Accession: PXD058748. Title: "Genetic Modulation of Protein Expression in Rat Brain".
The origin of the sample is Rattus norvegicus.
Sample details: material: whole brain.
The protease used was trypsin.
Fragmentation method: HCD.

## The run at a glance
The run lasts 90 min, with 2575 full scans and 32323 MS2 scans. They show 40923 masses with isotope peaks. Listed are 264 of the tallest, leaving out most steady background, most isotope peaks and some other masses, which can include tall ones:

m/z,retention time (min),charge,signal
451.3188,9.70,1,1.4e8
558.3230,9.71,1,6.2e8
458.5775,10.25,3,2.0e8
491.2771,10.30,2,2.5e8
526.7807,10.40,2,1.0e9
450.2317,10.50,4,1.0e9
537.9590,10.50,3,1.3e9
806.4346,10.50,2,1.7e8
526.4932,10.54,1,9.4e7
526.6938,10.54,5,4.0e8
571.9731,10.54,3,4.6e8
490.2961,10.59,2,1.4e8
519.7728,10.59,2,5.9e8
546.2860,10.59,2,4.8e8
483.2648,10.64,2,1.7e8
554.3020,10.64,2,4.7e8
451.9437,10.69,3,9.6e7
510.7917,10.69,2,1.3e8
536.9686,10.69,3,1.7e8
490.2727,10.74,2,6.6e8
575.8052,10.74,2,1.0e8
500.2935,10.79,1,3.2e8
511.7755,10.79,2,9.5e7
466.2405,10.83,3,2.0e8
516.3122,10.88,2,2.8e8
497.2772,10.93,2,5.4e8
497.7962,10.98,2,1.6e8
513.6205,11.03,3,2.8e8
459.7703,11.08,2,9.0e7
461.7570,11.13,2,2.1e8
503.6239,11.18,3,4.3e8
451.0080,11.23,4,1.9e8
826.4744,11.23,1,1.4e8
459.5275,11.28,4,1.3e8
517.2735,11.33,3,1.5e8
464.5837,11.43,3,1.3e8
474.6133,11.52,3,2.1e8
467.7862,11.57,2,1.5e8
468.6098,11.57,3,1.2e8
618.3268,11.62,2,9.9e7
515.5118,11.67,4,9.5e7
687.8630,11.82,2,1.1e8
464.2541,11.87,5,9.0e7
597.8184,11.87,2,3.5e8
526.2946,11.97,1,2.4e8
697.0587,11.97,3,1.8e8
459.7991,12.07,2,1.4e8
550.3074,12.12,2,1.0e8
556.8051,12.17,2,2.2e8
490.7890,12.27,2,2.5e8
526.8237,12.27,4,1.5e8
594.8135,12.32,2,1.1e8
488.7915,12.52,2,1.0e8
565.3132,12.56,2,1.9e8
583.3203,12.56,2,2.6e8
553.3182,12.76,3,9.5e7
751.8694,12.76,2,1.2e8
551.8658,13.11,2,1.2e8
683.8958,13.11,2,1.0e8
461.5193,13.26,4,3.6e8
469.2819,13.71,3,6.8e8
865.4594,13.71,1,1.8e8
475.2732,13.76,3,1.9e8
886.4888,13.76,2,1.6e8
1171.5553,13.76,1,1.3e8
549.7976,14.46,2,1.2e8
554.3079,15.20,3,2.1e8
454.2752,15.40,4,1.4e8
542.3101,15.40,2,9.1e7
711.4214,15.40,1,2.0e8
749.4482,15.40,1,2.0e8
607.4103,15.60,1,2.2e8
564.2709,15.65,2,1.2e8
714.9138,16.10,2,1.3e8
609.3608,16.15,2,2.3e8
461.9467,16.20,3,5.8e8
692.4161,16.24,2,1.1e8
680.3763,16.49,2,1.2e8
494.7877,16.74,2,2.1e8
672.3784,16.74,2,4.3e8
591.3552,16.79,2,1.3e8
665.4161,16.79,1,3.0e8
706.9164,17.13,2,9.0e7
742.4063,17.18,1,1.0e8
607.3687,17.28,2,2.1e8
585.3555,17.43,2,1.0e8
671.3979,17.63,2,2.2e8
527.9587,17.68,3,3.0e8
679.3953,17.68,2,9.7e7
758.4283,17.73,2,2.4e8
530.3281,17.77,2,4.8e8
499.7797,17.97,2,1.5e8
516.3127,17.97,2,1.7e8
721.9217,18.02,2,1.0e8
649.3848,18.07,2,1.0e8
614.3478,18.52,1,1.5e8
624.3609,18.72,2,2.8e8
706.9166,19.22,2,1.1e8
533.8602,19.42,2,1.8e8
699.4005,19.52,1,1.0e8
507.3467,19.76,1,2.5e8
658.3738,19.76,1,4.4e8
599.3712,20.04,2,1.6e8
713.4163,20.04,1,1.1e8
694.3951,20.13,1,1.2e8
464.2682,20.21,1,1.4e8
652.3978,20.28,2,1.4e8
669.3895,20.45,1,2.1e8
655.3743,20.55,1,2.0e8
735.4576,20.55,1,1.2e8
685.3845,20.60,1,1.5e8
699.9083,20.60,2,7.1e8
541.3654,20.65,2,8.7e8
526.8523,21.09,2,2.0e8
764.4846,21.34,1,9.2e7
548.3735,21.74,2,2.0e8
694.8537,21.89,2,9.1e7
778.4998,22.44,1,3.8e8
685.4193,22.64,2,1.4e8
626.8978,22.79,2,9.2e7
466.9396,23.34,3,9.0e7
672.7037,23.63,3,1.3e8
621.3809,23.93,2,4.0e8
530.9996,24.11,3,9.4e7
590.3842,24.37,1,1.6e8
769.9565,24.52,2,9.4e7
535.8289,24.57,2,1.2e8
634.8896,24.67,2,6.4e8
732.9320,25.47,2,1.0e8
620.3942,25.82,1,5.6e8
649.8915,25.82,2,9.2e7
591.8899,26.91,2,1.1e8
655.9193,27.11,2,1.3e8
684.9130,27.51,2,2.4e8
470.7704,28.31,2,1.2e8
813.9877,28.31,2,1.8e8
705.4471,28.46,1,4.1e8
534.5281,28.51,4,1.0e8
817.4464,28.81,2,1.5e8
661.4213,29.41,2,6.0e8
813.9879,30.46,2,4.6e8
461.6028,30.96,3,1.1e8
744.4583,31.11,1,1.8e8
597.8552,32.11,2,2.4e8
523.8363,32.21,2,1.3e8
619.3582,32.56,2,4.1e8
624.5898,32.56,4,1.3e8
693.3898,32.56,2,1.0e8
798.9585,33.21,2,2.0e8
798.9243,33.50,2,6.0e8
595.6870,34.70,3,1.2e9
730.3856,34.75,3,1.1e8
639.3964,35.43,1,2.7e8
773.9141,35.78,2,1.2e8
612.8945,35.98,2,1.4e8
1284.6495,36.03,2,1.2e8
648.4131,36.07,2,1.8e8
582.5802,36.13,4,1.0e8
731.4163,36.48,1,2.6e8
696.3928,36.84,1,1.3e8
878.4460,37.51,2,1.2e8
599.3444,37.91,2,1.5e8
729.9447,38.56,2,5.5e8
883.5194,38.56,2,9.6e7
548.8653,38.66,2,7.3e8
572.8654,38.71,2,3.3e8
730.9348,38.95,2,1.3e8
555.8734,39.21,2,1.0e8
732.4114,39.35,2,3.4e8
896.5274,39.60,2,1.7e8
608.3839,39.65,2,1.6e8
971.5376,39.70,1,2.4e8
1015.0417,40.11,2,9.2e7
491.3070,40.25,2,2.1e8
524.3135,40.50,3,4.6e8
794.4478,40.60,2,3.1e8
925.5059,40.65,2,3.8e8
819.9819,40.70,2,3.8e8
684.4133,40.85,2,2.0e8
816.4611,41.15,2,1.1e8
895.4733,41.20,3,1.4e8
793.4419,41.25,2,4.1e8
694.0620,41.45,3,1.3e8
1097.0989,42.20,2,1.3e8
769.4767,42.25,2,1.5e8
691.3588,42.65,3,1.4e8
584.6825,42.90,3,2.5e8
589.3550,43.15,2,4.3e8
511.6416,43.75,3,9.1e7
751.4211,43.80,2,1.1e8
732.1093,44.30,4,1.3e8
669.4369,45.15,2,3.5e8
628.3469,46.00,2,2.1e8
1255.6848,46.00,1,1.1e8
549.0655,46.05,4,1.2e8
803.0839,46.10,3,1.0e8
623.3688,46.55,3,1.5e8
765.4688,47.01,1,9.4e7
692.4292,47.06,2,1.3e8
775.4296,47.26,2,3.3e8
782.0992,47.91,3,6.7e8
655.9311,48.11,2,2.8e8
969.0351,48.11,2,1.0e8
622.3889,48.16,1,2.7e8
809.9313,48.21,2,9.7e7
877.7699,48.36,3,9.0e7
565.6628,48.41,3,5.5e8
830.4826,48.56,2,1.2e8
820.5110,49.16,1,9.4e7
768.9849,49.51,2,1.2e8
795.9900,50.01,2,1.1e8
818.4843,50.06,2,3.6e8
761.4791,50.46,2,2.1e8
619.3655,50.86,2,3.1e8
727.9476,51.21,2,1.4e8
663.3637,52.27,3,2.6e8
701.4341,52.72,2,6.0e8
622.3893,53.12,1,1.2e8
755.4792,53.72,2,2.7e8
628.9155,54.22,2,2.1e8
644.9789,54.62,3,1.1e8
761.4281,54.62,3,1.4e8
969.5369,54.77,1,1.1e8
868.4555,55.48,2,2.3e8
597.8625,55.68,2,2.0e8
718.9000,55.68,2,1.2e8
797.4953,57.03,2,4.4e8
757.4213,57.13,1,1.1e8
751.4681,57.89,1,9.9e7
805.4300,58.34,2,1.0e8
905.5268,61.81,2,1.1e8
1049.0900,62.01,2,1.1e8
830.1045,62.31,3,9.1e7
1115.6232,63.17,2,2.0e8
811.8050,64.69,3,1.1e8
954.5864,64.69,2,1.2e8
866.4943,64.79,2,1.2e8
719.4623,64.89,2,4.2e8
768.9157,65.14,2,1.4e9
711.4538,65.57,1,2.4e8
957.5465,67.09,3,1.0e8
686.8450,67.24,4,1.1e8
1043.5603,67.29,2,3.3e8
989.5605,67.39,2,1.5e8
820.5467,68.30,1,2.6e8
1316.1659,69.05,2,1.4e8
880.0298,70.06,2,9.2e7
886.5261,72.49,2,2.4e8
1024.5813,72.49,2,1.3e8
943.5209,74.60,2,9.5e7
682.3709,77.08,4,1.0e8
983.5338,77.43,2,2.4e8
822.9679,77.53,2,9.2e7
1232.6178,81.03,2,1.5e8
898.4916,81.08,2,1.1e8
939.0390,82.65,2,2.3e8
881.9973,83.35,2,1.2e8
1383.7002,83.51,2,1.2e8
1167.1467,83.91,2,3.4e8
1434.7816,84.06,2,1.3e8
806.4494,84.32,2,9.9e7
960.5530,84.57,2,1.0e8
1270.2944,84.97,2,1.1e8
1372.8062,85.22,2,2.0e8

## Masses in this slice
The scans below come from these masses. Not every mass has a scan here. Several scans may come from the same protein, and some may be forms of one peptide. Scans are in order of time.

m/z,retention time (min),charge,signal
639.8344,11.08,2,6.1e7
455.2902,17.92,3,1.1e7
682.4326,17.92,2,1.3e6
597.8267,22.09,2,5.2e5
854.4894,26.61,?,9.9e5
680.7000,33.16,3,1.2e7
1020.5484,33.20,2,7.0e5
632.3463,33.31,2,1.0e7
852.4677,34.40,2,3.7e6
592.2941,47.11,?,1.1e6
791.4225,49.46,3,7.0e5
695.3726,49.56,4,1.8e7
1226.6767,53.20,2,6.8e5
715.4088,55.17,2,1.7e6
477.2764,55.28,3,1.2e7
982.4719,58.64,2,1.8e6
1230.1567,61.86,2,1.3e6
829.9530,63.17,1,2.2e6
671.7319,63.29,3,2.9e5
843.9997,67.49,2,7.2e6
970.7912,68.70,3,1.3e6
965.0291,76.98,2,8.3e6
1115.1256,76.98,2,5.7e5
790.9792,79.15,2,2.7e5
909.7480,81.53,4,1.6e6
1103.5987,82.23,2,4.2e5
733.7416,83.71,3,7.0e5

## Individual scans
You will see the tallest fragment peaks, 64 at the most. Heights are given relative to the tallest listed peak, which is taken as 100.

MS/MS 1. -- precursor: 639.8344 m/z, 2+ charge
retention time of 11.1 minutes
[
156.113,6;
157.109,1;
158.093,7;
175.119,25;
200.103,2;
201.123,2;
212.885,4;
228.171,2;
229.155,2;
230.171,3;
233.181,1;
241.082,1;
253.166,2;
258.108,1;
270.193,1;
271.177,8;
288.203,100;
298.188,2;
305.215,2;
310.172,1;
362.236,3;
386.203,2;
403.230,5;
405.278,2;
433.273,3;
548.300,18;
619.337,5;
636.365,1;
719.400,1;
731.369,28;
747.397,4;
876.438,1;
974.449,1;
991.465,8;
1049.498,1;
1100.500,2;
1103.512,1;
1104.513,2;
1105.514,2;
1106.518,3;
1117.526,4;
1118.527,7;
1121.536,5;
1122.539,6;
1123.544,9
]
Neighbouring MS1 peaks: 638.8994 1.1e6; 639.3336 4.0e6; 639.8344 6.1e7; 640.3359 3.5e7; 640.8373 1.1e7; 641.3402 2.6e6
Possible identities: {"(+304.21)-GADAQEDLR": "very high"}
Source protein: Protein kinase C and casein kinase substrate in neurons protein 1 (Pacsin1, Q9Z0W5)
Marked peaks: {"157.11": "y(1)-H2O+", "158.09": "y(1)-NH3+", "175.12": "y(1)+", "200.10": "AQ internal", "258.11": "QE internal", "270.19": "y(2)-H2O+", "271.18": "y(2)-NH3+", "288.20": "y(2)+", "305.22": "whole tag", "362.24": "b(1)+", "386.20": "y(3)-NH3+", "403.23": "y(3)+", "405.28": "a(2)+", "433.27": "b(2)+", "548.30": "b(3)+", "619.34": "b(4)+", "719.40": "a(5)+", "731.37": "y(6)+", "747.40": "b(5)+", "876.44": "b(6)+", "991.47": "b(7)+"}

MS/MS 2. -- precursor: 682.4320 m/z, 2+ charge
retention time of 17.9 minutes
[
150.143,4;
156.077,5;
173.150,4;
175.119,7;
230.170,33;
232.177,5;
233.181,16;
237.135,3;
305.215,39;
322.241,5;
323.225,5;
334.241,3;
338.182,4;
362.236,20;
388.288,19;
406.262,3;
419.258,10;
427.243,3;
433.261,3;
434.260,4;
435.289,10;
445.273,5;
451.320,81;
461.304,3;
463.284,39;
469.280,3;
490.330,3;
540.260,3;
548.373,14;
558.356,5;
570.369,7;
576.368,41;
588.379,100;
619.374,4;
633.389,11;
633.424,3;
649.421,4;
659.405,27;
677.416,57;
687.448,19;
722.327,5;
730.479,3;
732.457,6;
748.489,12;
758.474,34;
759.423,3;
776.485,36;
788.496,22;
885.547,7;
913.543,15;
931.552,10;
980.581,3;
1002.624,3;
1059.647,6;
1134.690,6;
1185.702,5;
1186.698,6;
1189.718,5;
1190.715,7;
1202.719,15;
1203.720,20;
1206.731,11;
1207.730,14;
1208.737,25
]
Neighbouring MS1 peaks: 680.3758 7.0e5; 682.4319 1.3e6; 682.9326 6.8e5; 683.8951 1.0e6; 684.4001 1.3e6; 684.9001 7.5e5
Possible identities: {"(+304.21)-GTITVHK(+304.21)": "very high"}
Source protein: Kinesin-like protein (Kif3a, A0A8I6AP89)
Marked peaks: {"237.14": "VH internal", "305.22": "whole tag", "334.24": "a(1)+", "338.18": "TVH internal", "362.24": "b(1)+", "435.29": "a(2)+", "445.27": "b(2)-H2O+", "451.32": "y(1)+", "463.28": "b(2)+", "548.37": "a(3)+", "558.36": "b(3)-H2O+", "570.37": "y(2)-H2O+", "576.37": "b(3)+", "588.38": "y(2)+", "649.42": "a(4)+", "659.41": "b(4)-H2O+", "677.42": "b(4)+", "687.45": "y(3)+", "748.49": "a(5)+", "758.47": "b(5)-H2O+", "776.49": "b(5)+", "788.50": "y(4)+", "885.55": "a(6)+", "913.54": "b(6)+", "1002.62": "y(6)+"}

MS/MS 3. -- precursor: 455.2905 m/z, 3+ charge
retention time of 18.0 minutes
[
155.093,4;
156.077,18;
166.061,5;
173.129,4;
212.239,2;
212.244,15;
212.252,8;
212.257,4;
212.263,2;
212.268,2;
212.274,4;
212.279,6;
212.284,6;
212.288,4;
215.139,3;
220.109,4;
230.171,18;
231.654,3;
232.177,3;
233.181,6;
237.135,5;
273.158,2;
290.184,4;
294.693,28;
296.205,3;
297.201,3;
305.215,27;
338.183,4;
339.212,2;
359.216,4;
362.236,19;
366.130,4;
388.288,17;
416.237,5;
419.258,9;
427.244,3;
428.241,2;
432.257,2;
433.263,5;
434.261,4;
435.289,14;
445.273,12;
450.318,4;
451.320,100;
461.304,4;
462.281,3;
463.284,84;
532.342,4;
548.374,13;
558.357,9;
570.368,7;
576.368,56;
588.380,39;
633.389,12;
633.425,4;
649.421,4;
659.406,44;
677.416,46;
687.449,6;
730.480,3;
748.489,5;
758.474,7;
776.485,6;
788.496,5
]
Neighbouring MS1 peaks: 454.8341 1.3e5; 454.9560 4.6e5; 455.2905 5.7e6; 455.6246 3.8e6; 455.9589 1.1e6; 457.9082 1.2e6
The same neutral mass as scan 2, in a different charge state and at about the same time. The peaks in common include scan 2's b(2)+, b(3)+, b(4)+, b(5)+, y(1)+, y(2)+, y(3)+ and y(4)+.
Possible identities: {"(+304.21)-GTITVHK(+304.21)": "very high"}
Source protein: Kinesin-like protein (Kif3a, A0A8I6AP89)
Marked peaks: {"215.14": "TI internal", "237.14": "VH internal", "294.69": "y(2)++", "305.22": "whole tag", "338.18": "TVH internal", "362.24": "b(1)+", "435.29": "a(2)+", "445.27": "b(2)-H2O+", "451.32": "y(1)+", "463.28": "b(2)+", "548.37": "a(3)+", "558.36": "b(3)-H2O+", "570.37": "y(2)-H2O+", "576.37": "b(3)+", "588.38": "y(2)+", "649.42": "a(4)+", "659.41": "b(4)-H2O+", "677.42": "b(4)+", "687.45": "y(3)+", "748.49": "a(5)+", "758.47": "b(5)-H2O+", "776.49": "b(5)+", "788.50": "y(4)+"}

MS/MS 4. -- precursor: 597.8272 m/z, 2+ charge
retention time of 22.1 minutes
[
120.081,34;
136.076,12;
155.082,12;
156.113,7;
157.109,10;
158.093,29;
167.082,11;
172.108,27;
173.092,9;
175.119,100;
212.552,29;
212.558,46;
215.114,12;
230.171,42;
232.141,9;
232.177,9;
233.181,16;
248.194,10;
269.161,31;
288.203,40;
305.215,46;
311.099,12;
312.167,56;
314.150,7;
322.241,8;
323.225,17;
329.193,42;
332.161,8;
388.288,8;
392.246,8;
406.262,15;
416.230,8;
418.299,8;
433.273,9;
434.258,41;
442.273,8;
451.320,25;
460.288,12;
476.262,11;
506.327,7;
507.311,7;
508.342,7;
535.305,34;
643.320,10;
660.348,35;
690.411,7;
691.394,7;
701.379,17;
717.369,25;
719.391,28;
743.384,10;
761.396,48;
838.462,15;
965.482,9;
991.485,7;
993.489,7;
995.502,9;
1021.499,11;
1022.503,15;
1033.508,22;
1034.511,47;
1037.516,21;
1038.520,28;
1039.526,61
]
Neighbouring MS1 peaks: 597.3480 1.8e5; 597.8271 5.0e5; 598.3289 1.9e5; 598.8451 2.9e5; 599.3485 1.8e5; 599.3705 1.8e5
Possible identities: {"(+304.21)-ETPSFPGR": "very high"}
Source protein: Leucine-rich repeat-containing protein 49 (Lrrc49, F7FG58)
Marked peaks: {"120.08": "imm. F", "155.08": "PG internal", "157.11": "y(1)-H2O+", "158.09": "y(1)-NH3+", "175.12": "y(1)+", "215.11": "y(2)-NH3+", "232.14": "y(2)+", "305.22": "whole tag", "312.17": "y(3)-NH3+", "314.15": "PSF-H2O internal", "329.19": "y(3)+", "332.16": "PSF internal", "406.26": "a(1)+", "434.26": "b(1)+", "476.26": "y(4)+", "507.31": "a(2)+", "535.31": "b(2)+", "643.32": "y(6)-NH3+", "660.35": "y(6)+", "691.39": "a(4)+", "701.38": "b(4)-H2O+", "719.39": "b(4)+", "743.38": "y(7)-H2O+", "761.40": "y(7)+"}

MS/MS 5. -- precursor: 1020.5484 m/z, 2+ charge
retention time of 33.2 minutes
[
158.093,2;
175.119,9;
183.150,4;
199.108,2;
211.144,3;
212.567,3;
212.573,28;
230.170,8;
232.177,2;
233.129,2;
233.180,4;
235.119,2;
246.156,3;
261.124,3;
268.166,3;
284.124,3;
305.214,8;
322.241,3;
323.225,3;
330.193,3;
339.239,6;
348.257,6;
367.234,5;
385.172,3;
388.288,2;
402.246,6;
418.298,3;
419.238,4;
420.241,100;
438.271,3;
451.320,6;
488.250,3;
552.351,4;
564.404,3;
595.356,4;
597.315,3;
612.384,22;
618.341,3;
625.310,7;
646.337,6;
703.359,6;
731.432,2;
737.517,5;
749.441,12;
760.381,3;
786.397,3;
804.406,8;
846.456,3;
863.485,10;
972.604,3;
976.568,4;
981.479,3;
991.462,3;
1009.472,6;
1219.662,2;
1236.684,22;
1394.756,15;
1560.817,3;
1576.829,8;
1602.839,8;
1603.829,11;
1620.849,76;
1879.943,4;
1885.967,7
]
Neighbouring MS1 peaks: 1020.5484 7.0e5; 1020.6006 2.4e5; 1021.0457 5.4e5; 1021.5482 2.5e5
Possible identities: {"(+304.21)-DPEGTPYINHPIGVAR": "very high"}
Source protein: Guanosine-3',5'-bis(diphosphate) 3'-pyrophosphohydrolase MESH1 (Hddc3, A6JCA5)
Marked peaks: {"158.09": "y(1)-NH3+", "175.12": "y(1)+", "183.15": "PI-CO internal", "199.11": "TP internal", "211.14": "PI internal", "233.13": "PY-CO internal", "235.12": "HP internal", "246.16": "y(2)+", "261.12": "PY internal", "268.17": "PIG internal", "284.12": "PEG internal", "305.21": "whole tag", "367.23": "PIGV internal", "385.17": "PEGT internal", "402.25": "y(4)+", "420.24": "b(1)+", "438.27": "PIGVA internal", "488.25": "PYIN internal", "595.36": "y(6)-NH3+", "612.38": "y(6)+", "618.34": "a(3)+", "625.31": "PYINH internal", "646.34": "b(3)+", "703.36": "b(4)+", "749.44": "y(7)+", "786.40": "b(5)-H2O+", "804.41": "b(5)+", "846.46": "y(8)-NH3+", "863.49": "y(8)+", "976.57": "y(9)+", "1219.66": "y(11)-NH3+", "1236.68": "y(11)+", "1394.76": "y(13)+", "1602.84": "y(15)-H2O+", "1603.83": "y(15)-NH3+", "1620.85": "y(15)+"}

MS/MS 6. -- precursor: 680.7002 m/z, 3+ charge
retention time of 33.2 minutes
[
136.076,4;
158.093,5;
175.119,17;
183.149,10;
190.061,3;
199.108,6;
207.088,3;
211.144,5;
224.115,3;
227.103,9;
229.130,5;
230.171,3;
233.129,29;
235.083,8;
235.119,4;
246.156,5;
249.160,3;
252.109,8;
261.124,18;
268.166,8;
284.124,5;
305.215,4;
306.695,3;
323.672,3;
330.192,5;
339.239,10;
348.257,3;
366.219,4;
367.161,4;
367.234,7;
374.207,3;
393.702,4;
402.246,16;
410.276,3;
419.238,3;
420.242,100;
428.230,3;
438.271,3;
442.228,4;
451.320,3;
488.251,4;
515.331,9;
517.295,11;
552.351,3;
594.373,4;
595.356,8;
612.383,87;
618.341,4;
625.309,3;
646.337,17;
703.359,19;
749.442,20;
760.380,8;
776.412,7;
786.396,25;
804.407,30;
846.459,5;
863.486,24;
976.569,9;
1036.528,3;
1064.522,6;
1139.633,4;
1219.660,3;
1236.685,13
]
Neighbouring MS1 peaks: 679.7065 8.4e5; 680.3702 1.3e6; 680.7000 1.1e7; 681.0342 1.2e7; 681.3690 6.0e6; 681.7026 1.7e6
The same neutral mass as scan 5, at another charge and at about the same time. The peaks in common include that scan's y(1)+, y(2)+, y(4)+, y(6)+, y(7)+, y(8)+, y(9)+ and y(11)+.
Possible identities: {"(+304.21)-DPEGTPYINHPIGVAR": "very high"}
Source protein: Guanosine-3',5'-bis(diphosphate) 3'-pyrophosphohydrolase MESH1 (Hddc3, A6JCA5)
Marked peaks: {"136.08": "imm. Y", "158.09": "y(1)-NH3+", "175.12": "y(1)+", "183.15": "PI-CO internal", "199.11": "TP internal", "211.14": "PI internal", "224.12": "NH-CO internal", "227.10": "PE internal", "229.13": "y(2)-NH3+", "233.13": "PY-CO internal", "235.12": "HP internal", "246.16": "y(2)+", "252.11": "NH internal", "261.12": "PY internal", "268.17": "PIG internal", "284.12": "PEG internal", "305.22": "whole tag", "306.70": "y(6)++", "367.23": "PIGV internal", "374.21": "PYI internal", "402.25": "y(4)+", "420.24": "b(1)+", "438.27": "PIGVA internal", "488.25": "PYIN internal", "515.33": "y(5)+", "517.30": "b(2)+", "595.36": "y(6)-NH3+", "612.38": "y(6)+", "618.34": "a(3)+", "625.31": "PYINH internal", "646.34": "b(3)+", "703.36": "b(4)+", "749.44": "y(7)+", "776.41": "a(5)+", "786.40": "b(5)-H2O+", "804.41": "b(5)+", "846.46": "y(8)-NH3+", "863.49": "y(8)+", "976.57": "y(9)+", "1036.53": "a(7)+", "1064.52": "b(7)+", "1139.63": "y(10)+", "1219.66": "y(11)-NH3+", "1236.69": "y(11)+"}

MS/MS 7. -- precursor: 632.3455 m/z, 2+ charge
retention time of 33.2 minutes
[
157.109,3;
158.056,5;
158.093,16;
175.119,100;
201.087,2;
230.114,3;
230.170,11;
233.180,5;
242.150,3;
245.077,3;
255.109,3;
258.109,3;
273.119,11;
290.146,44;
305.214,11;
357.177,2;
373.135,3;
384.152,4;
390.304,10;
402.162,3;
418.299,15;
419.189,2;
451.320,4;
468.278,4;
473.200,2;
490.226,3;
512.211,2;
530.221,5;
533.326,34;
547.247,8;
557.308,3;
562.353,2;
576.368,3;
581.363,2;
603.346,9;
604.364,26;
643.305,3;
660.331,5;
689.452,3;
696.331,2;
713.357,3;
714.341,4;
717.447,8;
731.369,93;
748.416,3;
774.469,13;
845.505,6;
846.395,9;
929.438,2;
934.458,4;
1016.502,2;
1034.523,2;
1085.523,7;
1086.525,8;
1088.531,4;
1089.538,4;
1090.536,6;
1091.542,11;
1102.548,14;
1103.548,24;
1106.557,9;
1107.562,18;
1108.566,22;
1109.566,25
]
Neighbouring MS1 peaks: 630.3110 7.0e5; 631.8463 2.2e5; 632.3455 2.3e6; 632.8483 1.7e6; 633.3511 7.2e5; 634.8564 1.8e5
Possible identities: {"(+304.21)-LDALGAEDR": "very high"}
Source protein: ADP-sugar pyrophosphatase (Nudt5, Q6AY63)
Marked peaks: {"157.11": "y(1)-H2O+", "158.09": "y(1)-NH3+", "175.12": "y(1)+", "201.09": "AE internal", "242.15": "ALG internal", "245.08": "ED internal", "258.11": "GAE internal", "273.12": "y(2)-NH3+", "290.15": "y(2)+", "305.21": "whole tag", "357.18": "DALG internal", "373.14": "GAED internal", "390.30": "a(1)+", "402.16": "y(3)-NH3+", "418.30": "b(1)+", "419.19": "y(3)+", "473.20": "y(4)-NH3+", "490.23": "y(4)+", "530.22": "y(5)-NH3+", "533.33": "b(2)+", "547.25": "y(5)+", "576.37": "a(3)+", "604.36": "b(3)+", "643.31": "y(6)-NH3+", "660.33": "y(6)+", "689.45": "a(4)+", "713.36": "y(7)-H2O+", "714.34": "y(7)-NH3+", "717.45": "b(4)+", "731.37": "y(7)+", "774.47": "b(5)+", "845.51": "b(6)+", "846.40": "y(8)+"}

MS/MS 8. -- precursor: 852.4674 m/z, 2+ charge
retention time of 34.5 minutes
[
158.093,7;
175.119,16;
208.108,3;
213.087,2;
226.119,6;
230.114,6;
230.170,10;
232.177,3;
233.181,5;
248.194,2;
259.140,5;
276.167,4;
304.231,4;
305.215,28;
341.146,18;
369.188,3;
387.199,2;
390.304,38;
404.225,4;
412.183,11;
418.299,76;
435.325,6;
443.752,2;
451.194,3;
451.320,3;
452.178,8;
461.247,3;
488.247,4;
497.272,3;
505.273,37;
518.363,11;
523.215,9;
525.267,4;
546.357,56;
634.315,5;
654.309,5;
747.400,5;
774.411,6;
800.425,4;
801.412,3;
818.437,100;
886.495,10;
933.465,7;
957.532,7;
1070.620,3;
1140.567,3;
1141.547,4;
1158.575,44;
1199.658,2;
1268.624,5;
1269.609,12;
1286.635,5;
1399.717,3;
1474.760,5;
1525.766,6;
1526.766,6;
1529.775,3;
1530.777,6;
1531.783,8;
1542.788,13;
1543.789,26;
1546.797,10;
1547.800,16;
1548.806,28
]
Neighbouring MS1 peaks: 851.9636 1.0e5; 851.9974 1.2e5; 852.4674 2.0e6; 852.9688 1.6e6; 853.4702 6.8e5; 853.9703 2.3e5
Possible identities: {"(+304.21)-LQPQDALETQTR": "very high"}
Source protein: mRNA cap guanine-N(7) methyltransferase (Rnmt, Q5U2U7)
Marked peaks: {"158.09": "y(1)-NH3+", "175.12": "y(1)+", "226.12": "QP internal", "230.11": "TQ internal", "259.14": "y(2)-NH3+", "276.17": "y(2)+", "305.22": "whole tag", "341.15": "PQD internal", "387.20": "y(3)-NH3+", "390.30": "a(1)+", "404.23": "y(3)+", "412.18": "PQDA internal", "418.30": "b(1)+", "488.25": "y(4)-NH3+", "505.27": "y(4)+", "518.36": "a(2)+", "525.27": "PQDAL internal", "546.36": "b(2)+", "634.32": "y(5)+", "654.31": "PQDALE internal", "747.40": "y(6)+", "800.43": "y(7)-H2O+", "801.41": "y(7)-NH3+", "818.44": "y(7)+", "886.50": "b(5)+", "933.47": "y(8)+", "957.53": "b(6)+", "1070.62": "b(7)+", "1140.57": "y(10)-H2O+", "1141.55": "y(10)-NH3+", "1158.58": "y(10)+", "1199.66": "b(8)+", "1268.62": "y(11)-H2O+", "1269.61": "y(11)-NH3+", "1286.64": "y(11)+"}

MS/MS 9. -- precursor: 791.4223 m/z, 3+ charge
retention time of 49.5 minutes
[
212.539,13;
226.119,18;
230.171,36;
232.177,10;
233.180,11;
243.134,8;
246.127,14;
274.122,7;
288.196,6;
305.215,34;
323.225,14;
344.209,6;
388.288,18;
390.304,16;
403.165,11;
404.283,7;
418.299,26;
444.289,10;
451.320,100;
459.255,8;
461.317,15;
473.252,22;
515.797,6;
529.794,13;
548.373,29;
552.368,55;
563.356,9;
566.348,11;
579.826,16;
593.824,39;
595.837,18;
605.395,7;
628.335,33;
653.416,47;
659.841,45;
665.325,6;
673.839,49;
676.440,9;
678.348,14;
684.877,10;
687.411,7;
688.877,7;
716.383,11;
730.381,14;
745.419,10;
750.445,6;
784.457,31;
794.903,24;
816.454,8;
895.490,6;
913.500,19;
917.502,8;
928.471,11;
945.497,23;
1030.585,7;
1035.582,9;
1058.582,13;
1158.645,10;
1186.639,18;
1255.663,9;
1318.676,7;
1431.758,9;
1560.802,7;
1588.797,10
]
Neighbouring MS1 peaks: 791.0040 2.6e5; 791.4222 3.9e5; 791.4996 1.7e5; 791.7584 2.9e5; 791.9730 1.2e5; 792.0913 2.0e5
Possible identities: {"(+304.21)-RPEEELQC(+57.02)LEMTTK(+304.21)": "very high"}
Source protein: Leucine rich repeat containing 7 (Lrrc7, A0A8I6G9P9)
Marked peaks: {"243.13": "EL internal", "246.13": "C(+57.02)L-CO internal", "274.12": "C(+57.02)L internal", "305.22": "whole tag", "344.21": "b(3)++", "403.17": "C(+57.02)LE internal", "451.32": "y(1)+", "461.32": "b(1)+", "473.25": "b(5)++", "529.79": "b(6)++", "552.37": "y(2)+", "593.82": "b(7)++", "653.42": "y(3)+", "665.33": "b(8)-NH3++", "673.84": "b(8)++", "687.41": "b(3)+", "730.38": "b(9)++", "784.46": "y(4)+", "794.90": "b(10)++", "816.45": "b(4)+", "895.49": "y(5)-H2O+", "913.50": "y(5)+", "917.50": "a(5)+", "928.47": "b(5)-NH3+", "945.50": "b(5)+", "1030.59": "a(6)+", "1058.58": "b(6)+", "1158.65": "a(7)+", "1186.64": "b(7)+", "1560.80": "a(10)+", "1588.80": "b(10)+"}

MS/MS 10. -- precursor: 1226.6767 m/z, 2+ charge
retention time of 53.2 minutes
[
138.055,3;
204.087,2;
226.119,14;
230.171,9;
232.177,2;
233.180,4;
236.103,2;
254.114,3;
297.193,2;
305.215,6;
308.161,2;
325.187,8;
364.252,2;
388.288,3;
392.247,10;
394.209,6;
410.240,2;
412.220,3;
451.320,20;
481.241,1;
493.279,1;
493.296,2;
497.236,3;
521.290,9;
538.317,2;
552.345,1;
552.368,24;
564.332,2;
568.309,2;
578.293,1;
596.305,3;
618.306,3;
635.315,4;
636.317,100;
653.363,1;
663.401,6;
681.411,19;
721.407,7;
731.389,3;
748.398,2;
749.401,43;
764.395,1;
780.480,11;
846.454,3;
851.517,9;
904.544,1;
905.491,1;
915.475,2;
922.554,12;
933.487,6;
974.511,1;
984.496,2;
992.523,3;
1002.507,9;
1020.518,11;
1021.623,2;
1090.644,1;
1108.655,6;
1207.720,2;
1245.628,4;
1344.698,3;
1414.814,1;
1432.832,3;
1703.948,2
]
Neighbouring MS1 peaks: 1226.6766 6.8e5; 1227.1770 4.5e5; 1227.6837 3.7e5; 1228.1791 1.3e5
Possible identities: {"(+304.21)-SEDLPSSPQVSVAAVETK(+304.21)": "very high"}
Source protein: TP53-binding protein 1 (Tp53bp1, F1M842)
Marked peaks: {"226.12": "PQ internal", "305.22": "whole tag", "325.19": "PQV internal", "364.25": "a(1)+", "392.25": "b(1)+", "412.22": "SPQV internal", "451.32": "y(1)+", "493.30": "a(2)+", "497.24": "PSSPQ internal", "521.29": "b(2)+", "552.37": "y(2)+", "596.31": "PSSPQV internal", "618.31": "b(3)-H2O+", "636.32": "b(3)+", "663.40": "y(3)-H2O+", "681.41": "y(3)+", "721.41": "a(4)+", "731.39": "b(4)-H2O+", "749.40": "b(4)+", "780.48": "y(4)+", "846.45": "b(5)+", "851.52": "y(5)+", "904.54": "y(6)-H2O+", "905.49": "a(6)+", "915.48": "b(6)-H2O+", "922.55": "y(6)+", "933.49": "b(6)+", "992.52": "a(7)+", "1002.51": "b(7)-H2O+", "1020.52": "b(7)+", "1021.62": "y(7)+", "1090.64": "y(8)-H2O+", "1108.66": "y(8)+", "1207.72": "y(9)+", "1245.63": "b(9)+", "1344.70": "b(10)+", "1414.81": "y(11)-H2O+", "1432.83": "y(11)+", "1703.95": "y(14)+"}

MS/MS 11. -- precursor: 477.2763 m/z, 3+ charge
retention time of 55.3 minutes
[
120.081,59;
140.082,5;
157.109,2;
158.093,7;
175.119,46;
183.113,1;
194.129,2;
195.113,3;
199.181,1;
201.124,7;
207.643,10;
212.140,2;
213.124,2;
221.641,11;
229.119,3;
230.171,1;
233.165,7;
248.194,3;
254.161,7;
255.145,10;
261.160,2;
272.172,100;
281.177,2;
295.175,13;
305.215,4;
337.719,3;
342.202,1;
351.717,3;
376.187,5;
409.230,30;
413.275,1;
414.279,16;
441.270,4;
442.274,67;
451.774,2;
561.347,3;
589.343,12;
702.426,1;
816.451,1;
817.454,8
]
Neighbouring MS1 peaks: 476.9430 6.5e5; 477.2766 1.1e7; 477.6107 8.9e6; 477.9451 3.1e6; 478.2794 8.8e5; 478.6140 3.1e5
Possible identities: {"(+304.21)-HFLDIIDPR": "very high"}
Source protein: Sideroflexin-5 (Sfxn5, Q8CFD0)
Marked peaks: {"120.08": "imm. F", "157.11": "y(1)-H2O+", "158.09": "y(1)-NH3+", "175.12": "y(1)+", "201.12": "LD-CO internal", "221.64": "b(1)++", "229.12": "LD internal", "233.17": "FL-CO internal", "254.16": "y(2)-H2O+", "255.15": "y(2)-NH3+", "261.16": "FL internal", "272.17": "y(2)+", "295.18": "b(2)++", "305.22": "whole tag", "342.20": "LDI internal", "351.72": "b(3)++", "376.19": "FLD internal", "409.23": "b(4)++", "414.28": "a(1)+", "442.27": "b(1)+", "561.35": "a(2)+", "589.34": "b(2)+", "702.43": "b(3)+", "817.45": "b(4)+"}

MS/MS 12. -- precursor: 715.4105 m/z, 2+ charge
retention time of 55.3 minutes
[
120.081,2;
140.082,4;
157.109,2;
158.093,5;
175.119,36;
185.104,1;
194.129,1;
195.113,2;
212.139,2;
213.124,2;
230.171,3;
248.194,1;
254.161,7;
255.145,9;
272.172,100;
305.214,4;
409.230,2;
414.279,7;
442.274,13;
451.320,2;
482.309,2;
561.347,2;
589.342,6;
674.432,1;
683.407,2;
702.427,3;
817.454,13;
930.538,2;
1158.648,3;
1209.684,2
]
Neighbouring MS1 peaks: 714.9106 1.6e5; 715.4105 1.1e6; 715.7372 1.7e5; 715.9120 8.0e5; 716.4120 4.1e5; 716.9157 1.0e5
Same neutral mass as scan 11, at another charge and at about the same time. Recurring here: that scan's b(1)+, b(2)+, b(3)+, b(4)+, b(4)++, y(1)+ and y(2)+.
Possible identities: {"(+304.21)-HFLDIIDPR": "very high"}
Source protein: Sideroflexin-5 (Sfxn5, Q8CFD0)
Marked peaks: {"120.08": "imm. F", "157.11": "y(1)-H2O+", "158.09": "y(1)-NH3+", "175.12": "y(1)+", "254.16": "y(2)-H2O+", "255.15": "y(2)-NH3+", "272.17": "y(2)+", "305.21": "whole tag", "409.23": "b(4)++", "414.28": "a(1)+", "442.27": "b(1)+", "561.35": "a(2)+", "589.34": "b(2)+", "674.43": "a(3)+", "702.43": "b(3)+", "817.45": "b(4)+", "930.54": "b(5)+", "1158.65": "b(7)+"}

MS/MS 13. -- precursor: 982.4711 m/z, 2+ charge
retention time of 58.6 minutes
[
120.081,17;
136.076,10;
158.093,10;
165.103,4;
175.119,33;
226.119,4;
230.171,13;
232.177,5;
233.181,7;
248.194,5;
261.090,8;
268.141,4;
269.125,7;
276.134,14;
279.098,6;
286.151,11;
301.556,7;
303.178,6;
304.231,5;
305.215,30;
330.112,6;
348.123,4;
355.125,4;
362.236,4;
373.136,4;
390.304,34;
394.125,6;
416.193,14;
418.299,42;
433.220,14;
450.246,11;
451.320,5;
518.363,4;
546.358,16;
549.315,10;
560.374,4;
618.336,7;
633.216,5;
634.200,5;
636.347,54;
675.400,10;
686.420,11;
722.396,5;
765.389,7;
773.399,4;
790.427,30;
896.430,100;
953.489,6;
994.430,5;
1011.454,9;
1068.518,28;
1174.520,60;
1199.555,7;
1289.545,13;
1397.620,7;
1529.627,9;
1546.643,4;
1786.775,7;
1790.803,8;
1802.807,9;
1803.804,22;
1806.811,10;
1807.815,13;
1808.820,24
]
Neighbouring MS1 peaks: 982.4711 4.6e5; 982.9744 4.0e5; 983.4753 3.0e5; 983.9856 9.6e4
Possible identities: {"(+304.21)-LQEDYDMESVFQR": "very high"}
Source protein: Serpin family B member 9 (Serpinb9, A0A8I6A0T8)
Marked peaks: {"120.08": "imm. F", "136.08": "imm. Y", "158.09": "y(1)-NH3+", "175.12": "y(1)+", "261.09": "ME internal", "276.13": "FQ internal", "279.10": "DY internal", "286.15": "y(2)-NH3+", "303.18": "y(2)+", "305.22": "whole tag", "330.11": "MES-H2O internal", "348.12": "MES internal", "355.13": "QED-H2O internal", "373.14": "QED internal", "390.30": "a(1)+", "394.13": "DYD internal", "418.30": "b(1)+", "433.22": "y(3)-NH3+", "450.25": "y(3)+", "518.36": "a(2)+", "546.36": "b(2)+", "549.32": "y(4)+", "618.34": "y(5)-H2O+", "636.35": "y(5)+", "675.40": "b(3)+", "765.39": "y(6)+", "773.40": "b(4)-NH3+", "790.43": "b(4)+", "896.43": "y(7)+", "953.49": "b(5)+", "994.43": "y(8)-NH3+", "1011.45": "y(8)+", "1068.52": "b(6)+", "1174.52": "y(9)+", "1199.56": "b(7)+", "1289.55": "y(10)+", "1397.62": "b(9)-H2O+", "1529.63": "y(12)-NH3+", "1546.64": "y(12)+"}

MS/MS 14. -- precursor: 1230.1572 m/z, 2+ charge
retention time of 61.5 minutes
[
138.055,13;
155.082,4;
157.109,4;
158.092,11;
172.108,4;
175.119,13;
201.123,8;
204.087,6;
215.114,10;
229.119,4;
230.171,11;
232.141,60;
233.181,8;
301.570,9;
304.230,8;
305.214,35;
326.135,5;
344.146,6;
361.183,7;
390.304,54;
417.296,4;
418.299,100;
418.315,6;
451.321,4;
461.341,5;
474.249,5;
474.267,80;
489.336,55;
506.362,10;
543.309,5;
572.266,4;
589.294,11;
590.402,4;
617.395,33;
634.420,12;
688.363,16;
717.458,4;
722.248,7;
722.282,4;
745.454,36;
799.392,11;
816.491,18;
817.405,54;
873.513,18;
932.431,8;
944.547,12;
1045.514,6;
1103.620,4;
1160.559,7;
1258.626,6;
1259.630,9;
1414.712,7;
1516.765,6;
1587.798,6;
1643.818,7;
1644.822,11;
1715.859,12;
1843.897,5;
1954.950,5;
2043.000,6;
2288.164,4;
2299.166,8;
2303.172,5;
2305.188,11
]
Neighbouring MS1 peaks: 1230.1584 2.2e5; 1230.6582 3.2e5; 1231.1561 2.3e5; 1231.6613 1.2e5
Possible identities: {"(+304.21)-LAQQAGATGVVNIDEVDLEGR": "very high"}
Source protein: Lamin B2 (Lmnb2, D3ZLC1)
Marked peaks: {"157.11": "y(1)-H2O+", "158.09": "y(1)-NH3+", "175.12": "y(1)+", "201.12": "ID-CO internal", "215.11": "y(2)-NH3+", "229.12": "ID internal", "232.14": "y(2)+", "305.21": "whole tag", "326.14": "DEV-H2O internal", "344.15": "DEV internal", "361.18": "y(3)+", "390.30": "a(1)+", "418.30": "b(1)+", "461.34": "a(2)+", "474.27": "y(4)+", "489.34": "b(2)+", "572.27": "y(5)-NH3+", "589.29": "y(5)+", "617.40": "b(3)+", "688.36": "y(6)+", "717.46": "a(4)+", "745.45": "b(4)+", "799.39": "y(7)-H2O+", "816.49": "b(5)+", "817.41": "y(7)+", "873.51": "b(6)+", "932.43": "y(8)+", "944.55": "b(7)+", "1045.51": "y(9)+", "1258.63": "y(11)+", "1259.63": "y(11)+ M+1", "1414.71": "y(13)+", "1643.82": "y(16)+", "1644.82": "y(16)+ M+1"}

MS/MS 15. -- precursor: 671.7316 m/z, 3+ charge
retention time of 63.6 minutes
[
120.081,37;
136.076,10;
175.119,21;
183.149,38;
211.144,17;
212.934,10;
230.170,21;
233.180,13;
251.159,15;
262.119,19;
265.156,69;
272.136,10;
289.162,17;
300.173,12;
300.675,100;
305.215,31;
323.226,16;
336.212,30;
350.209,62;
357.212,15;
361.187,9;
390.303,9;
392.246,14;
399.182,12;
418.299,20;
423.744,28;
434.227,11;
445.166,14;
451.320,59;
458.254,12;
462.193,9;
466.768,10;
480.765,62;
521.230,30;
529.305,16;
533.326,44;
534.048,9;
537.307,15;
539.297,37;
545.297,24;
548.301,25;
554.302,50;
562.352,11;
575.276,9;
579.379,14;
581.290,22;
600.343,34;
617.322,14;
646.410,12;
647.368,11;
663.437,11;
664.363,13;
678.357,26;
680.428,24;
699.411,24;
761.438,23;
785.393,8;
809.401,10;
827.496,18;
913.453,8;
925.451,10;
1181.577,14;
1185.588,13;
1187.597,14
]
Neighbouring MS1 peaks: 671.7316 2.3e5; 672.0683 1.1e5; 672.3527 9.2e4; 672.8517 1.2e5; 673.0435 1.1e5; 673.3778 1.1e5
Possible identities: {"(+304.21)-SHAVFNIIFTQK(+304.21)": "very high"}
Source protein: Kinesin-like protein KIF1A (Kif1a, F1M4A4)
Marked peaks: {"120.08": "imm. F", "262.12": "FN internal", "265.16": "b(2)++", "300.68": "b(3)++", "305.22": "whole tag", "350.21": "b(4)++", "361.19": "VFN internal", "392.25": "b(1)+", "423.74": "b(5)++", "451.32": "y(1)+", "480.77": "b(6)++", "529.31": "b(2)+", "537.31": "b(7)++", "562.35": "y(2)-NH3+", "579.38": "y(2)+", "600.34": "b(3)+", "680.43": "y(3)+", "699.41": "b(4)+", "827.50": "y(4)+"}

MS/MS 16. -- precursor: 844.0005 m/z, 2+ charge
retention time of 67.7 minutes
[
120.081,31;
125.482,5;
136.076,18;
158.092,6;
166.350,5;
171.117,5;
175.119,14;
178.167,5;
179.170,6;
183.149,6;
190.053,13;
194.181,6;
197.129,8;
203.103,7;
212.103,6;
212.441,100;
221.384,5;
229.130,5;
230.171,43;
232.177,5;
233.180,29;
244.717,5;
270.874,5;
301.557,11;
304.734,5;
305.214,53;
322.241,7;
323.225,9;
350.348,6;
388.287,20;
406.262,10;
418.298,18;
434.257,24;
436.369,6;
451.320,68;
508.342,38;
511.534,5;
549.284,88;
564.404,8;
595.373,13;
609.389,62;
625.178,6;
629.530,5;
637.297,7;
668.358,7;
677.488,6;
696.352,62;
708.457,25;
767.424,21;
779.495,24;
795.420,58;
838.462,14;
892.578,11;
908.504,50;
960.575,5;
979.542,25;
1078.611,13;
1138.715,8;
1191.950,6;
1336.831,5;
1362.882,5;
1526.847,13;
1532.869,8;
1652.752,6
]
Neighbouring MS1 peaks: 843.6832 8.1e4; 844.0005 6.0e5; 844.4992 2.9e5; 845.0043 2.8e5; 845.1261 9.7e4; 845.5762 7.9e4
Possible identities: {"(+304.21)-EDFVLAVTGK(+304.21)": "very high"}
Source protein: Nuclear factor 1 (Nfic, A0A8I5Y8C6)
Marked peaks: {"120.08": "imm. F", "305.21": "whole tag", "406.26": "a(1)+", "434.26": "b(1)+", "451.32": "y(1)+", "508.34": "y(2)+", "549.28": "b(2)+", "609.39": "y(3)+", "668.36": "a(3)+", "696.35": "b(3)+", "708.46": "y(4)+", "767.42": "a(4)+", "779.50": "y(5)+", "795.42": "b(4)+", "892.58": "y(6)+", "908.50": "b(5)+", "979.54": "b(6)+", "1078.61": "b(7)+", "1138.72": "y(8)+"}

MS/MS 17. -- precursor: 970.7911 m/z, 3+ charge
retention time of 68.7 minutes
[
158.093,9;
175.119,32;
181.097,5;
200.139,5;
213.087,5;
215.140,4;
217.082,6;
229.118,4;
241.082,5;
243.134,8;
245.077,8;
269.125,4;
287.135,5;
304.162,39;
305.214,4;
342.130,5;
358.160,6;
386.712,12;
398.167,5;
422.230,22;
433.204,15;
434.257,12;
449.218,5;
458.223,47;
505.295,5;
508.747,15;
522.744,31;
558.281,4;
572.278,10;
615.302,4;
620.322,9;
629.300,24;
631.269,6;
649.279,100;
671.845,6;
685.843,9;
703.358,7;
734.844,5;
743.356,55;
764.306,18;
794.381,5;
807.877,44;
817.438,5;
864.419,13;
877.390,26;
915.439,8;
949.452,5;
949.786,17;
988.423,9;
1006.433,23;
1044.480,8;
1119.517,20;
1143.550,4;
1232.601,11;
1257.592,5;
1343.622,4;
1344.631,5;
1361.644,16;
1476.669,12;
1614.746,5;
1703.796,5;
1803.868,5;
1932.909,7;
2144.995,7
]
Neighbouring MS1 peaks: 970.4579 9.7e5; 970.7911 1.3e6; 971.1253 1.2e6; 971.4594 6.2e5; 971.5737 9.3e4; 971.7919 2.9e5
Possible identities: {"(+304.21)-EADM(+15.99)PDEVNIDELLELDSEEER": "high"}
Source protein: Protein phosphatase 1 regulatory subunit 14A (Ppp1r14a, Q99MC0)
Marked peaks: {"158.09": "y(1)-NH3+", "175.12": "y(1)+", "213.09": "PD internal", "215.14": "EL-CO internal", "217.08": "SE internal", "229.12": "EV internal", "243.13": "EL internal", "245.08": "DE internal", "287.14": "y(2)-NH3+", "304.16": "y(2)+", "305.21": "whole tag", "342.13": "PDE internal", "358.16": "IDE internal", "433.20": "y(3)+", "434.26": "b(1)+", "505.30": "b(2)+", "620.32": "b(3)+", "631.27": "y(5)-H2O+", "649.28": "y(5)+", "703.36": "b(4)-CH4SO+", "764.31": "y(6)+", "877.39": "y(7)+", "915.44": "b(6)-CH4SO+", "949.45": "p-CH4SO+++", "949.79": "p-CH4SO+++ M+1", "988.42": "y(8)-H2O+", "1006.43": "y(8)+", "1044.48": "b(7)-CH4SO+", "1119.52": "y(9)+", "1143.55": "b(8)-CH4SO+", "1232.60": "y(10)+", "1257.59": "b(9)-CH4SO+", "1343.62": "y(11)-H2O+", "1344.63": "y(11)-H2O+ M+1", "1361.64": "y(11)+", "1476.67": "y(12)+", "1614.75": "b(12)-CH4SO+", "1703.80": "y(14)+"}

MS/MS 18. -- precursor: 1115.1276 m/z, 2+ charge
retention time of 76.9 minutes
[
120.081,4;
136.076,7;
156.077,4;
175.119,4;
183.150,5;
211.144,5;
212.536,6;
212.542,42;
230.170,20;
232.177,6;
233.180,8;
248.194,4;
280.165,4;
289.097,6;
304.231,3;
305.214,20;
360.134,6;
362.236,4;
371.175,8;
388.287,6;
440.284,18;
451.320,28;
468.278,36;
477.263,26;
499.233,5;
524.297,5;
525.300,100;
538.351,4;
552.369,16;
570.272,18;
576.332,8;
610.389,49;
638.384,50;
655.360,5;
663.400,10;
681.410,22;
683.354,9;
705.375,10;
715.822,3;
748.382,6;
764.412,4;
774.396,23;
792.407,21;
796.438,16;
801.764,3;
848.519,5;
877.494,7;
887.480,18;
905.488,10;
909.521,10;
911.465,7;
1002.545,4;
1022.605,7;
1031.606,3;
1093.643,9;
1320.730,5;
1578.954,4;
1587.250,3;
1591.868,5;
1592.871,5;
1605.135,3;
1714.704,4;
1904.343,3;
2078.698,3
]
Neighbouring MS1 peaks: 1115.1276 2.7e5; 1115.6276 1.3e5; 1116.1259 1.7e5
Possible identities: {"(+304.21)-YGIPLC(+57.02)QAILDETK(+304.21)": "very high"}
Source protein: Annexin A1 (Anxa1, P07150)
Marked peaks: {"136.08": "imm. Y", "183.15": "IP-CO internal", "211.14": "IP internal", "289.10": "C(+57.02)Q internal", "305.21": "whole tag", "360.13": "C(+57.02)QA internal", "371.18": "PLC(+57.02) internal", "440.28": "a(1)+", "451.32": "y(1)+", "468.28": "b(1)+", "499.23": "PLC(+57.02)Q internal", "525.30": "b(2)+", "552.37": "y(2)+", "570.27": "PLC(+57.02)QA internal", "610.39": "a(3)+", "638.38": "b(3)+", "663.40": "y(3)-H2O+", "681.41": "y(3)+", "683.35": "PLC(+57.02)QAI internal", "796.44": "y(4)+", "848.52": "b(5)+", "909.52": "y(5)+", "1022.61": "y(6)+", "1093.64": "y(7)+", "1320.73": "b(9)+", "1591.87": "y(11)+", "1592.87": "y(11)+ M+1"}

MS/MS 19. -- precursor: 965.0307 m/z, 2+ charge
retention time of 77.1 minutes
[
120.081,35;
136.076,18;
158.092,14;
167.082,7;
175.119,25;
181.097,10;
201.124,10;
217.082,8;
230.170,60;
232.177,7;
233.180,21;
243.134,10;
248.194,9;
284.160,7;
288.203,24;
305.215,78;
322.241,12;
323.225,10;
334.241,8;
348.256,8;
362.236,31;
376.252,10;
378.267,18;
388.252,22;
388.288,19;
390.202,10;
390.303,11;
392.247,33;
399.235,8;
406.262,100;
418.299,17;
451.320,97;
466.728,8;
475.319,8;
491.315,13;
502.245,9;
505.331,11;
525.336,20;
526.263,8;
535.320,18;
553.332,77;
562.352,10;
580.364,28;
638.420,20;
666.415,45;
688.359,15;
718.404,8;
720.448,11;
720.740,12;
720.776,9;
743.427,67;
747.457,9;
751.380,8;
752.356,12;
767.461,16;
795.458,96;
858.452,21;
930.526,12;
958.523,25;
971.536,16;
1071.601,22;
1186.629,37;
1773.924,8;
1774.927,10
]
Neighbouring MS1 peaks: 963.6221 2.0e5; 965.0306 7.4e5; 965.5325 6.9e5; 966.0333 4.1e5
Possible identities: {"(+304.21)-TFLEYLDYEK(+304.21)": "very high"}
Source protein: Rab3 GTPase-activating protein non-catalytic subunit (Rab3gap2, Q5U1Z0)
Marked peaks: {"120.08": "imm. F", "136.08": "imm. Y", "243.13": "LE internal", "305.22": "whole tag", "378.27": "a(1)+", "390.20": "FLE internal", "406.26": "b(1)+", "451.32": "y(1)+", "525.34": "a(2)+", "535.32": "b(2)-H2O+", "553.33": "b(2)+", "562.35": "y(2)-H2O+", "580.36": "y(2)+", "638.42": "a(3)+", "666.42": "b(3)+", "743.43": "y(3)+", "767.46": "a(4)+", "795.46": "b(4)+", "858.45": "y(4)+", "930.53": "a(5)+", "958.52": "b(5)+", "971.54": "y(5)+", "1071.60": "b(6)+", "1186.63": "b(7)+"}

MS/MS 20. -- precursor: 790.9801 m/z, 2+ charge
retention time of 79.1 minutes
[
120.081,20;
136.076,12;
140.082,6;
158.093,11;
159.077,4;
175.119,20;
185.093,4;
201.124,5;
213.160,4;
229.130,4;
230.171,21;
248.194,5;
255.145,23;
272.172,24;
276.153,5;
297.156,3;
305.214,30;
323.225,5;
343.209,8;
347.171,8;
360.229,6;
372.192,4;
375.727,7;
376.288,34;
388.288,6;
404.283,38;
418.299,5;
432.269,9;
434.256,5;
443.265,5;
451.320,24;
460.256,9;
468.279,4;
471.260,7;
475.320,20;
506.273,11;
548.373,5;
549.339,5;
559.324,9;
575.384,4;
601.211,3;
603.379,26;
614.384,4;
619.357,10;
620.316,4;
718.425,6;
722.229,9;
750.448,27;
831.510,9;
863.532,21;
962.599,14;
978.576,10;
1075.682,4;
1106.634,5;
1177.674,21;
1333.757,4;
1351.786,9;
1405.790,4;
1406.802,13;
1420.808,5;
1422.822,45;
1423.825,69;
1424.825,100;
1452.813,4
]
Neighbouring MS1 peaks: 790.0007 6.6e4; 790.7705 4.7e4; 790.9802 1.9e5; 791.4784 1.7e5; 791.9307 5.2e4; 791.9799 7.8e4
Possible identities: {"(+304.21)-VAQFLVIYAPR": "very high"}
Source protein: Rab3 GTPase-activating protein non-catalytic subunit (Rab3gap2, Q5U1Z0)
Marked peaks: {"120.08": "imm. F", "136.08": "imm. Y", "158.09": "y(1)-NH3+", "175.12": "y(1)+", "213.16": "LV internal", "255.15": "y(2)-NH3+", "272.17": "y(2)+", "305.21": "whole tag", "343.21": "y(3)+", "347.17": "AQF internal", "360.23": "FLV internal", "376.29": "a(1)+", "404.28": "b(1)+", "460.26": "AQFL internal", "475.32": "b(2)+", "506.27": "y(4)+", "575.38": "a(3)+", "603.38": "b(3)+", "619.36": "y(5)+", "718.43": "y(6)+", "750.45": "b(4)+", "831.51": "y(7)+", "863.53": "b(5)+", "962.60": "b(6)+", "978.58": "y(8)+", "1075.68": "b(7)+", "1106.63": "y(9)+", "1177.67": "y(10)+"}

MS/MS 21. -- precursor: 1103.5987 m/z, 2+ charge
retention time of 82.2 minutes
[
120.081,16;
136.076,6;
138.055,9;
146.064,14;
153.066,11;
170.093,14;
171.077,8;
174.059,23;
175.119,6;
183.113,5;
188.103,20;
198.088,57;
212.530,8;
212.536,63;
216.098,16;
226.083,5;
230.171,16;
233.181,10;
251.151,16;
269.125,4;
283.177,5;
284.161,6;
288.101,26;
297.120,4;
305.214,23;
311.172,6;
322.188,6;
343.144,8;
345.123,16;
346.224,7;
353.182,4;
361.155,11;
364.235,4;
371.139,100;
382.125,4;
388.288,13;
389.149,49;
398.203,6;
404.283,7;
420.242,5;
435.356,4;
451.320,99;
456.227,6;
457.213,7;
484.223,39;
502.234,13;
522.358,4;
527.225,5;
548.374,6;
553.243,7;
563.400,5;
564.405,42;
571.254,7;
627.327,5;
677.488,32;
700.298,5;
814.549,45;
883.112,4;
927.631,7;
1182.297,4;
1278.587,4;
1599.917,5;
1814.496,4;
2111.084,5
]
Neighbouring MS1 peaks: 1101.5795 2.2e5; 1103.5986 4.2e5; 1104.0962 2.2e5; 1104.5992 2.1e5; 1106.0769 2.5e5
Possible identities: {"(+42.01)-MNTLSEANGTFAIHLLK(+304.21)": "very high"}
Source protein: Serpin family B member 9 (Serpinb9, A0A8I6A0T8)
Marked peaks: {"120.08": "imm. F", "146.06": "a(1)+", "174.06": "b(1)+", "188.10": "NT-CO internal", "198.09": "NT-H2O internal", "216.10": "NT internal", "251.15": "IH internal", "288.10": "b(2)+", "305.21": "whole tag", "322.19": "AIH internal", "361.16": "a(3)+", "364.24": "IHL internal", "371.14": "b(3)-H2O+", "389.15": "b(3)+", "451.32": "y(1)+", "484.22": "b(4)-H2O+", "502.23": "b(4)+", "564.41": "y(2)+", "571.25": "b(5)-H2O+", "677.49": "y(3)+", "700.30": "b(6)-H2O+", "814.55": "y(4)+", "927.63": "y(5)+", "1599.92": "y(12)-H2O+"}

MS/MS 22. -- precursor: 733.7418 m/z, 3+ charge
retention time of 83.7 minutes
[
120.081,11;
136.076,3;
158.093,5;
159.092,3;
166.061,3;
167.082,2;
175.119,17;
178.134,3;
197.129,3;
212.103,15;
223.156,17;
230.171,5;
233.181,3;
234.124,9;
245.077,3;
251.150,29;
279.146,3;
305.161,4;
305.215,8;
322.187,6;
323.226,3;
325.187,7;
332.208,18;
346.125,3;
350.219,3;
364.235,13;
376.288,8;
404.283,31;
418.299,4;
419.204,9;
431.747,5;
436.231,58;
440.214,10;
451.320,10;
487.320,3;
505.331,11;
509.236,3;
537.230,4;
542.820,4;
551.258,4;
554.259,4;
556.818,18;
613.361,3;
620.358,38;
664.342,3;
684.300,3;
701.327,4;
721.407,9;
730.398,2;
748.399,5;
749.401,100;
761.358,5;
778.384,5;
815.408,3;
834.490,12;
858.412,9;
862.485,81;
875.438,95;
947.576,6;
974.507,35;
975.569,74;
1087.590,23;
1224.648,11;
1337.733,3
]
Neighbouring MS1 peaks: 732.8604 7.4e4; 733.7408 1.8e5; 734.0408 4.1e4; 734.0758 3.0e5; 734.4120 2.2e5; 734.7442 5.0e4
Possible identities: {"(+304.21)-VTDEILHLVPNIDNFR": "very high"}
Source protein: Poly(A) polymerase (Papola, A0A8I6A6U9)
Marked peaks: {"120.08": "imm. F", "158.09": "y(1)-NH3+", "175.12": "y(1)+", "197.13": "VP internal", "212.10": "PN internal", "223.16": "LH-CO internal", "245.08": "DE internal", "251.15": "LH internal", "305.16": "y(2)-NH3+", "305.22": "whole tag", "322.19": "y(2)+", "325.19": "PNI internal", "346.13": "TDE internal", "350.22": "HLV internal", "364.24": "ILH internal", "376.29": "a(1)+", "404.28": "b(1)+", "419.20": "y(3)-NH3+", "436.23": "y(3)+", "440.21": "PNID internal", "487.32": "b(2)-H2O+", "505.33": "b(2)+", "551.26": "y(4)+", "554.26": "PNIDN internal", "556.82": "b(7)++", "613.36": "b(8)++", "620.36": "b(3)+", "664.34": "y(5)+", "701.33": "PNIDNF internal", "721.41": "a(4)+", "749.40": "b(4)+", "761.36": "y(6)-NH3+", "778.38": "y(6)+", "834.49": "a(5)+", "858.41": "y(7)-NH3+", "862.49": "b(5)+", "875.44": "y(7)+", "947.58": "a(6)+", "974.51": "y(8)+", "975.57": "b(6)+", "1087.59": "y(9)+", "1224.65": "y(10)+", "1337.73": "y(11)+"}

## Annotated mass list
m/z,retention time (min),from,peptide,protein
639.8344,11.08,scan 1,(+304.21)-GADAQEDLR,Pacsin1
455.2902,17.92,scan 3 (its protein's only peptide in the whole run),(+304.21)-GTITVHK(+304.21),Kif3a (rests on one peptide)
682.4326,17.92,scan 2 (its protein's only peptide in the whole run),(+304.21)-GTITVHK(+304.21),Kif3a (rests on one peptide)
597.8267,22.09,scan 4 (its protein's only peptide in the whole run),(+304.21)-ETPSFPGR,Lrrc49 (rests on one peptide)
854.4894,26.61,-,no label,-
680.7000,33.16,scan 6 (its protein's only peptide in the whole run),(+304.21)-DPEGTPYINHPIGVAR,Hddc3 (rests on one peptide)
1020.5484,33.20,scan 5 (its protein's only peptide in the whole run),(+304.21)-DPEGTPYINHPIGVAR,Hddc3 (rests on one peptide)
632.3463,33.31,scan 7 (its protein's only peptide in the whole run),(+304.21)-LDALGAEDR,Nudt5 (rests on one peptide)
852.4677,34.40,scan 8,(+304.21)-LQPQDALETQTR,Rnmt
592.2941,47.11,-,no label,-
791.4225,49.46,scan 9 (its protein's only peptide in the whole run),(+304.21)-RPEEELQC(+57.02)LEMTTK(+304.21),Lrrc7 (rests on one peptide)
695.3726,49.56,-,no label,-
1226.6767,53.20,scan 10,(+304.21)-SEDLPSSPQVSVAAVETK(+304.21),Tp53bp1
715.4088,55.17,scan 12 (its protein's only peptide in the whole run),(+304.21)-HFLDIIDPR,Sfxn5 (rests on one peptide)
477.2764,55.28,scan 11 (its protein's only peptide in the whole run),(+304.21)-HFLDIIDPR,Sfxn5 (rests on one peptide)
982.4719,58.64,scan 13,(+304.21)-LQEDYDMESVFQR,Serpinb9
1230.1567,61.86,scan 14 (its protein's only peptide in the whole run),(+304.21)-LAQQAGATGVVNIDEVDLEGR,Lmnb2 (rests on one peptide)
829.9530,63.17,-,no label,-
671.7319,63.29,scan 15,(+304.21)-SHAVFNIIFTQK(+304.21),Kif1a
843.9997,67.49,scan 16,(+304.21)-EDFVLAVTGK(+304.21),Nfic
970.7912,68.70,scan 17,(+304.21)-EADM(+15.99)PDEVNIDELLELDSEEER,Ppp1r14a
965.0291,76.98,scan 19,(+304.21)-TFLEYLDYEK(+304.21),Rab3gap2
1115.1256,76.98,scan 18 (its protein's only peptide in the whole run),(+304.21)-YGIPLC(+57.02)QAILDETK(+304.21),Anxa1 (rests on one peptide)
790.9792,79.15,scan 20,(+304.21)-VAQFLVIYAPR,Rab3gap2
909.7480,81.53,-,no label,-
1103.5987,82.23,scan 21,(+42.01)-MNTLSEANGTFAIHLLK(+304.21),Serpinb9
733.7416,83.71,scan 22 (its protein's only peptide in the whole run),(+304.21)-VTDEILHLVPNIDNFR,Papola (rests on one peptide)

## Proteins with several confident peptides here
- Scans 13 and 21: 2 peptides of Serpin family B member 9 (Serpinb9, A0A8I6A0T8). These scans cover residues 23-39 and 296-308 of its 396 residues.
- Scans 19 and 20: 2 peptides of Rab3 GTPase-activating protein non-catalytic subunit (Rab3gap2, Q5U1Z0). These scans cover residues 459-469 and 710-719 of its 1386 residues.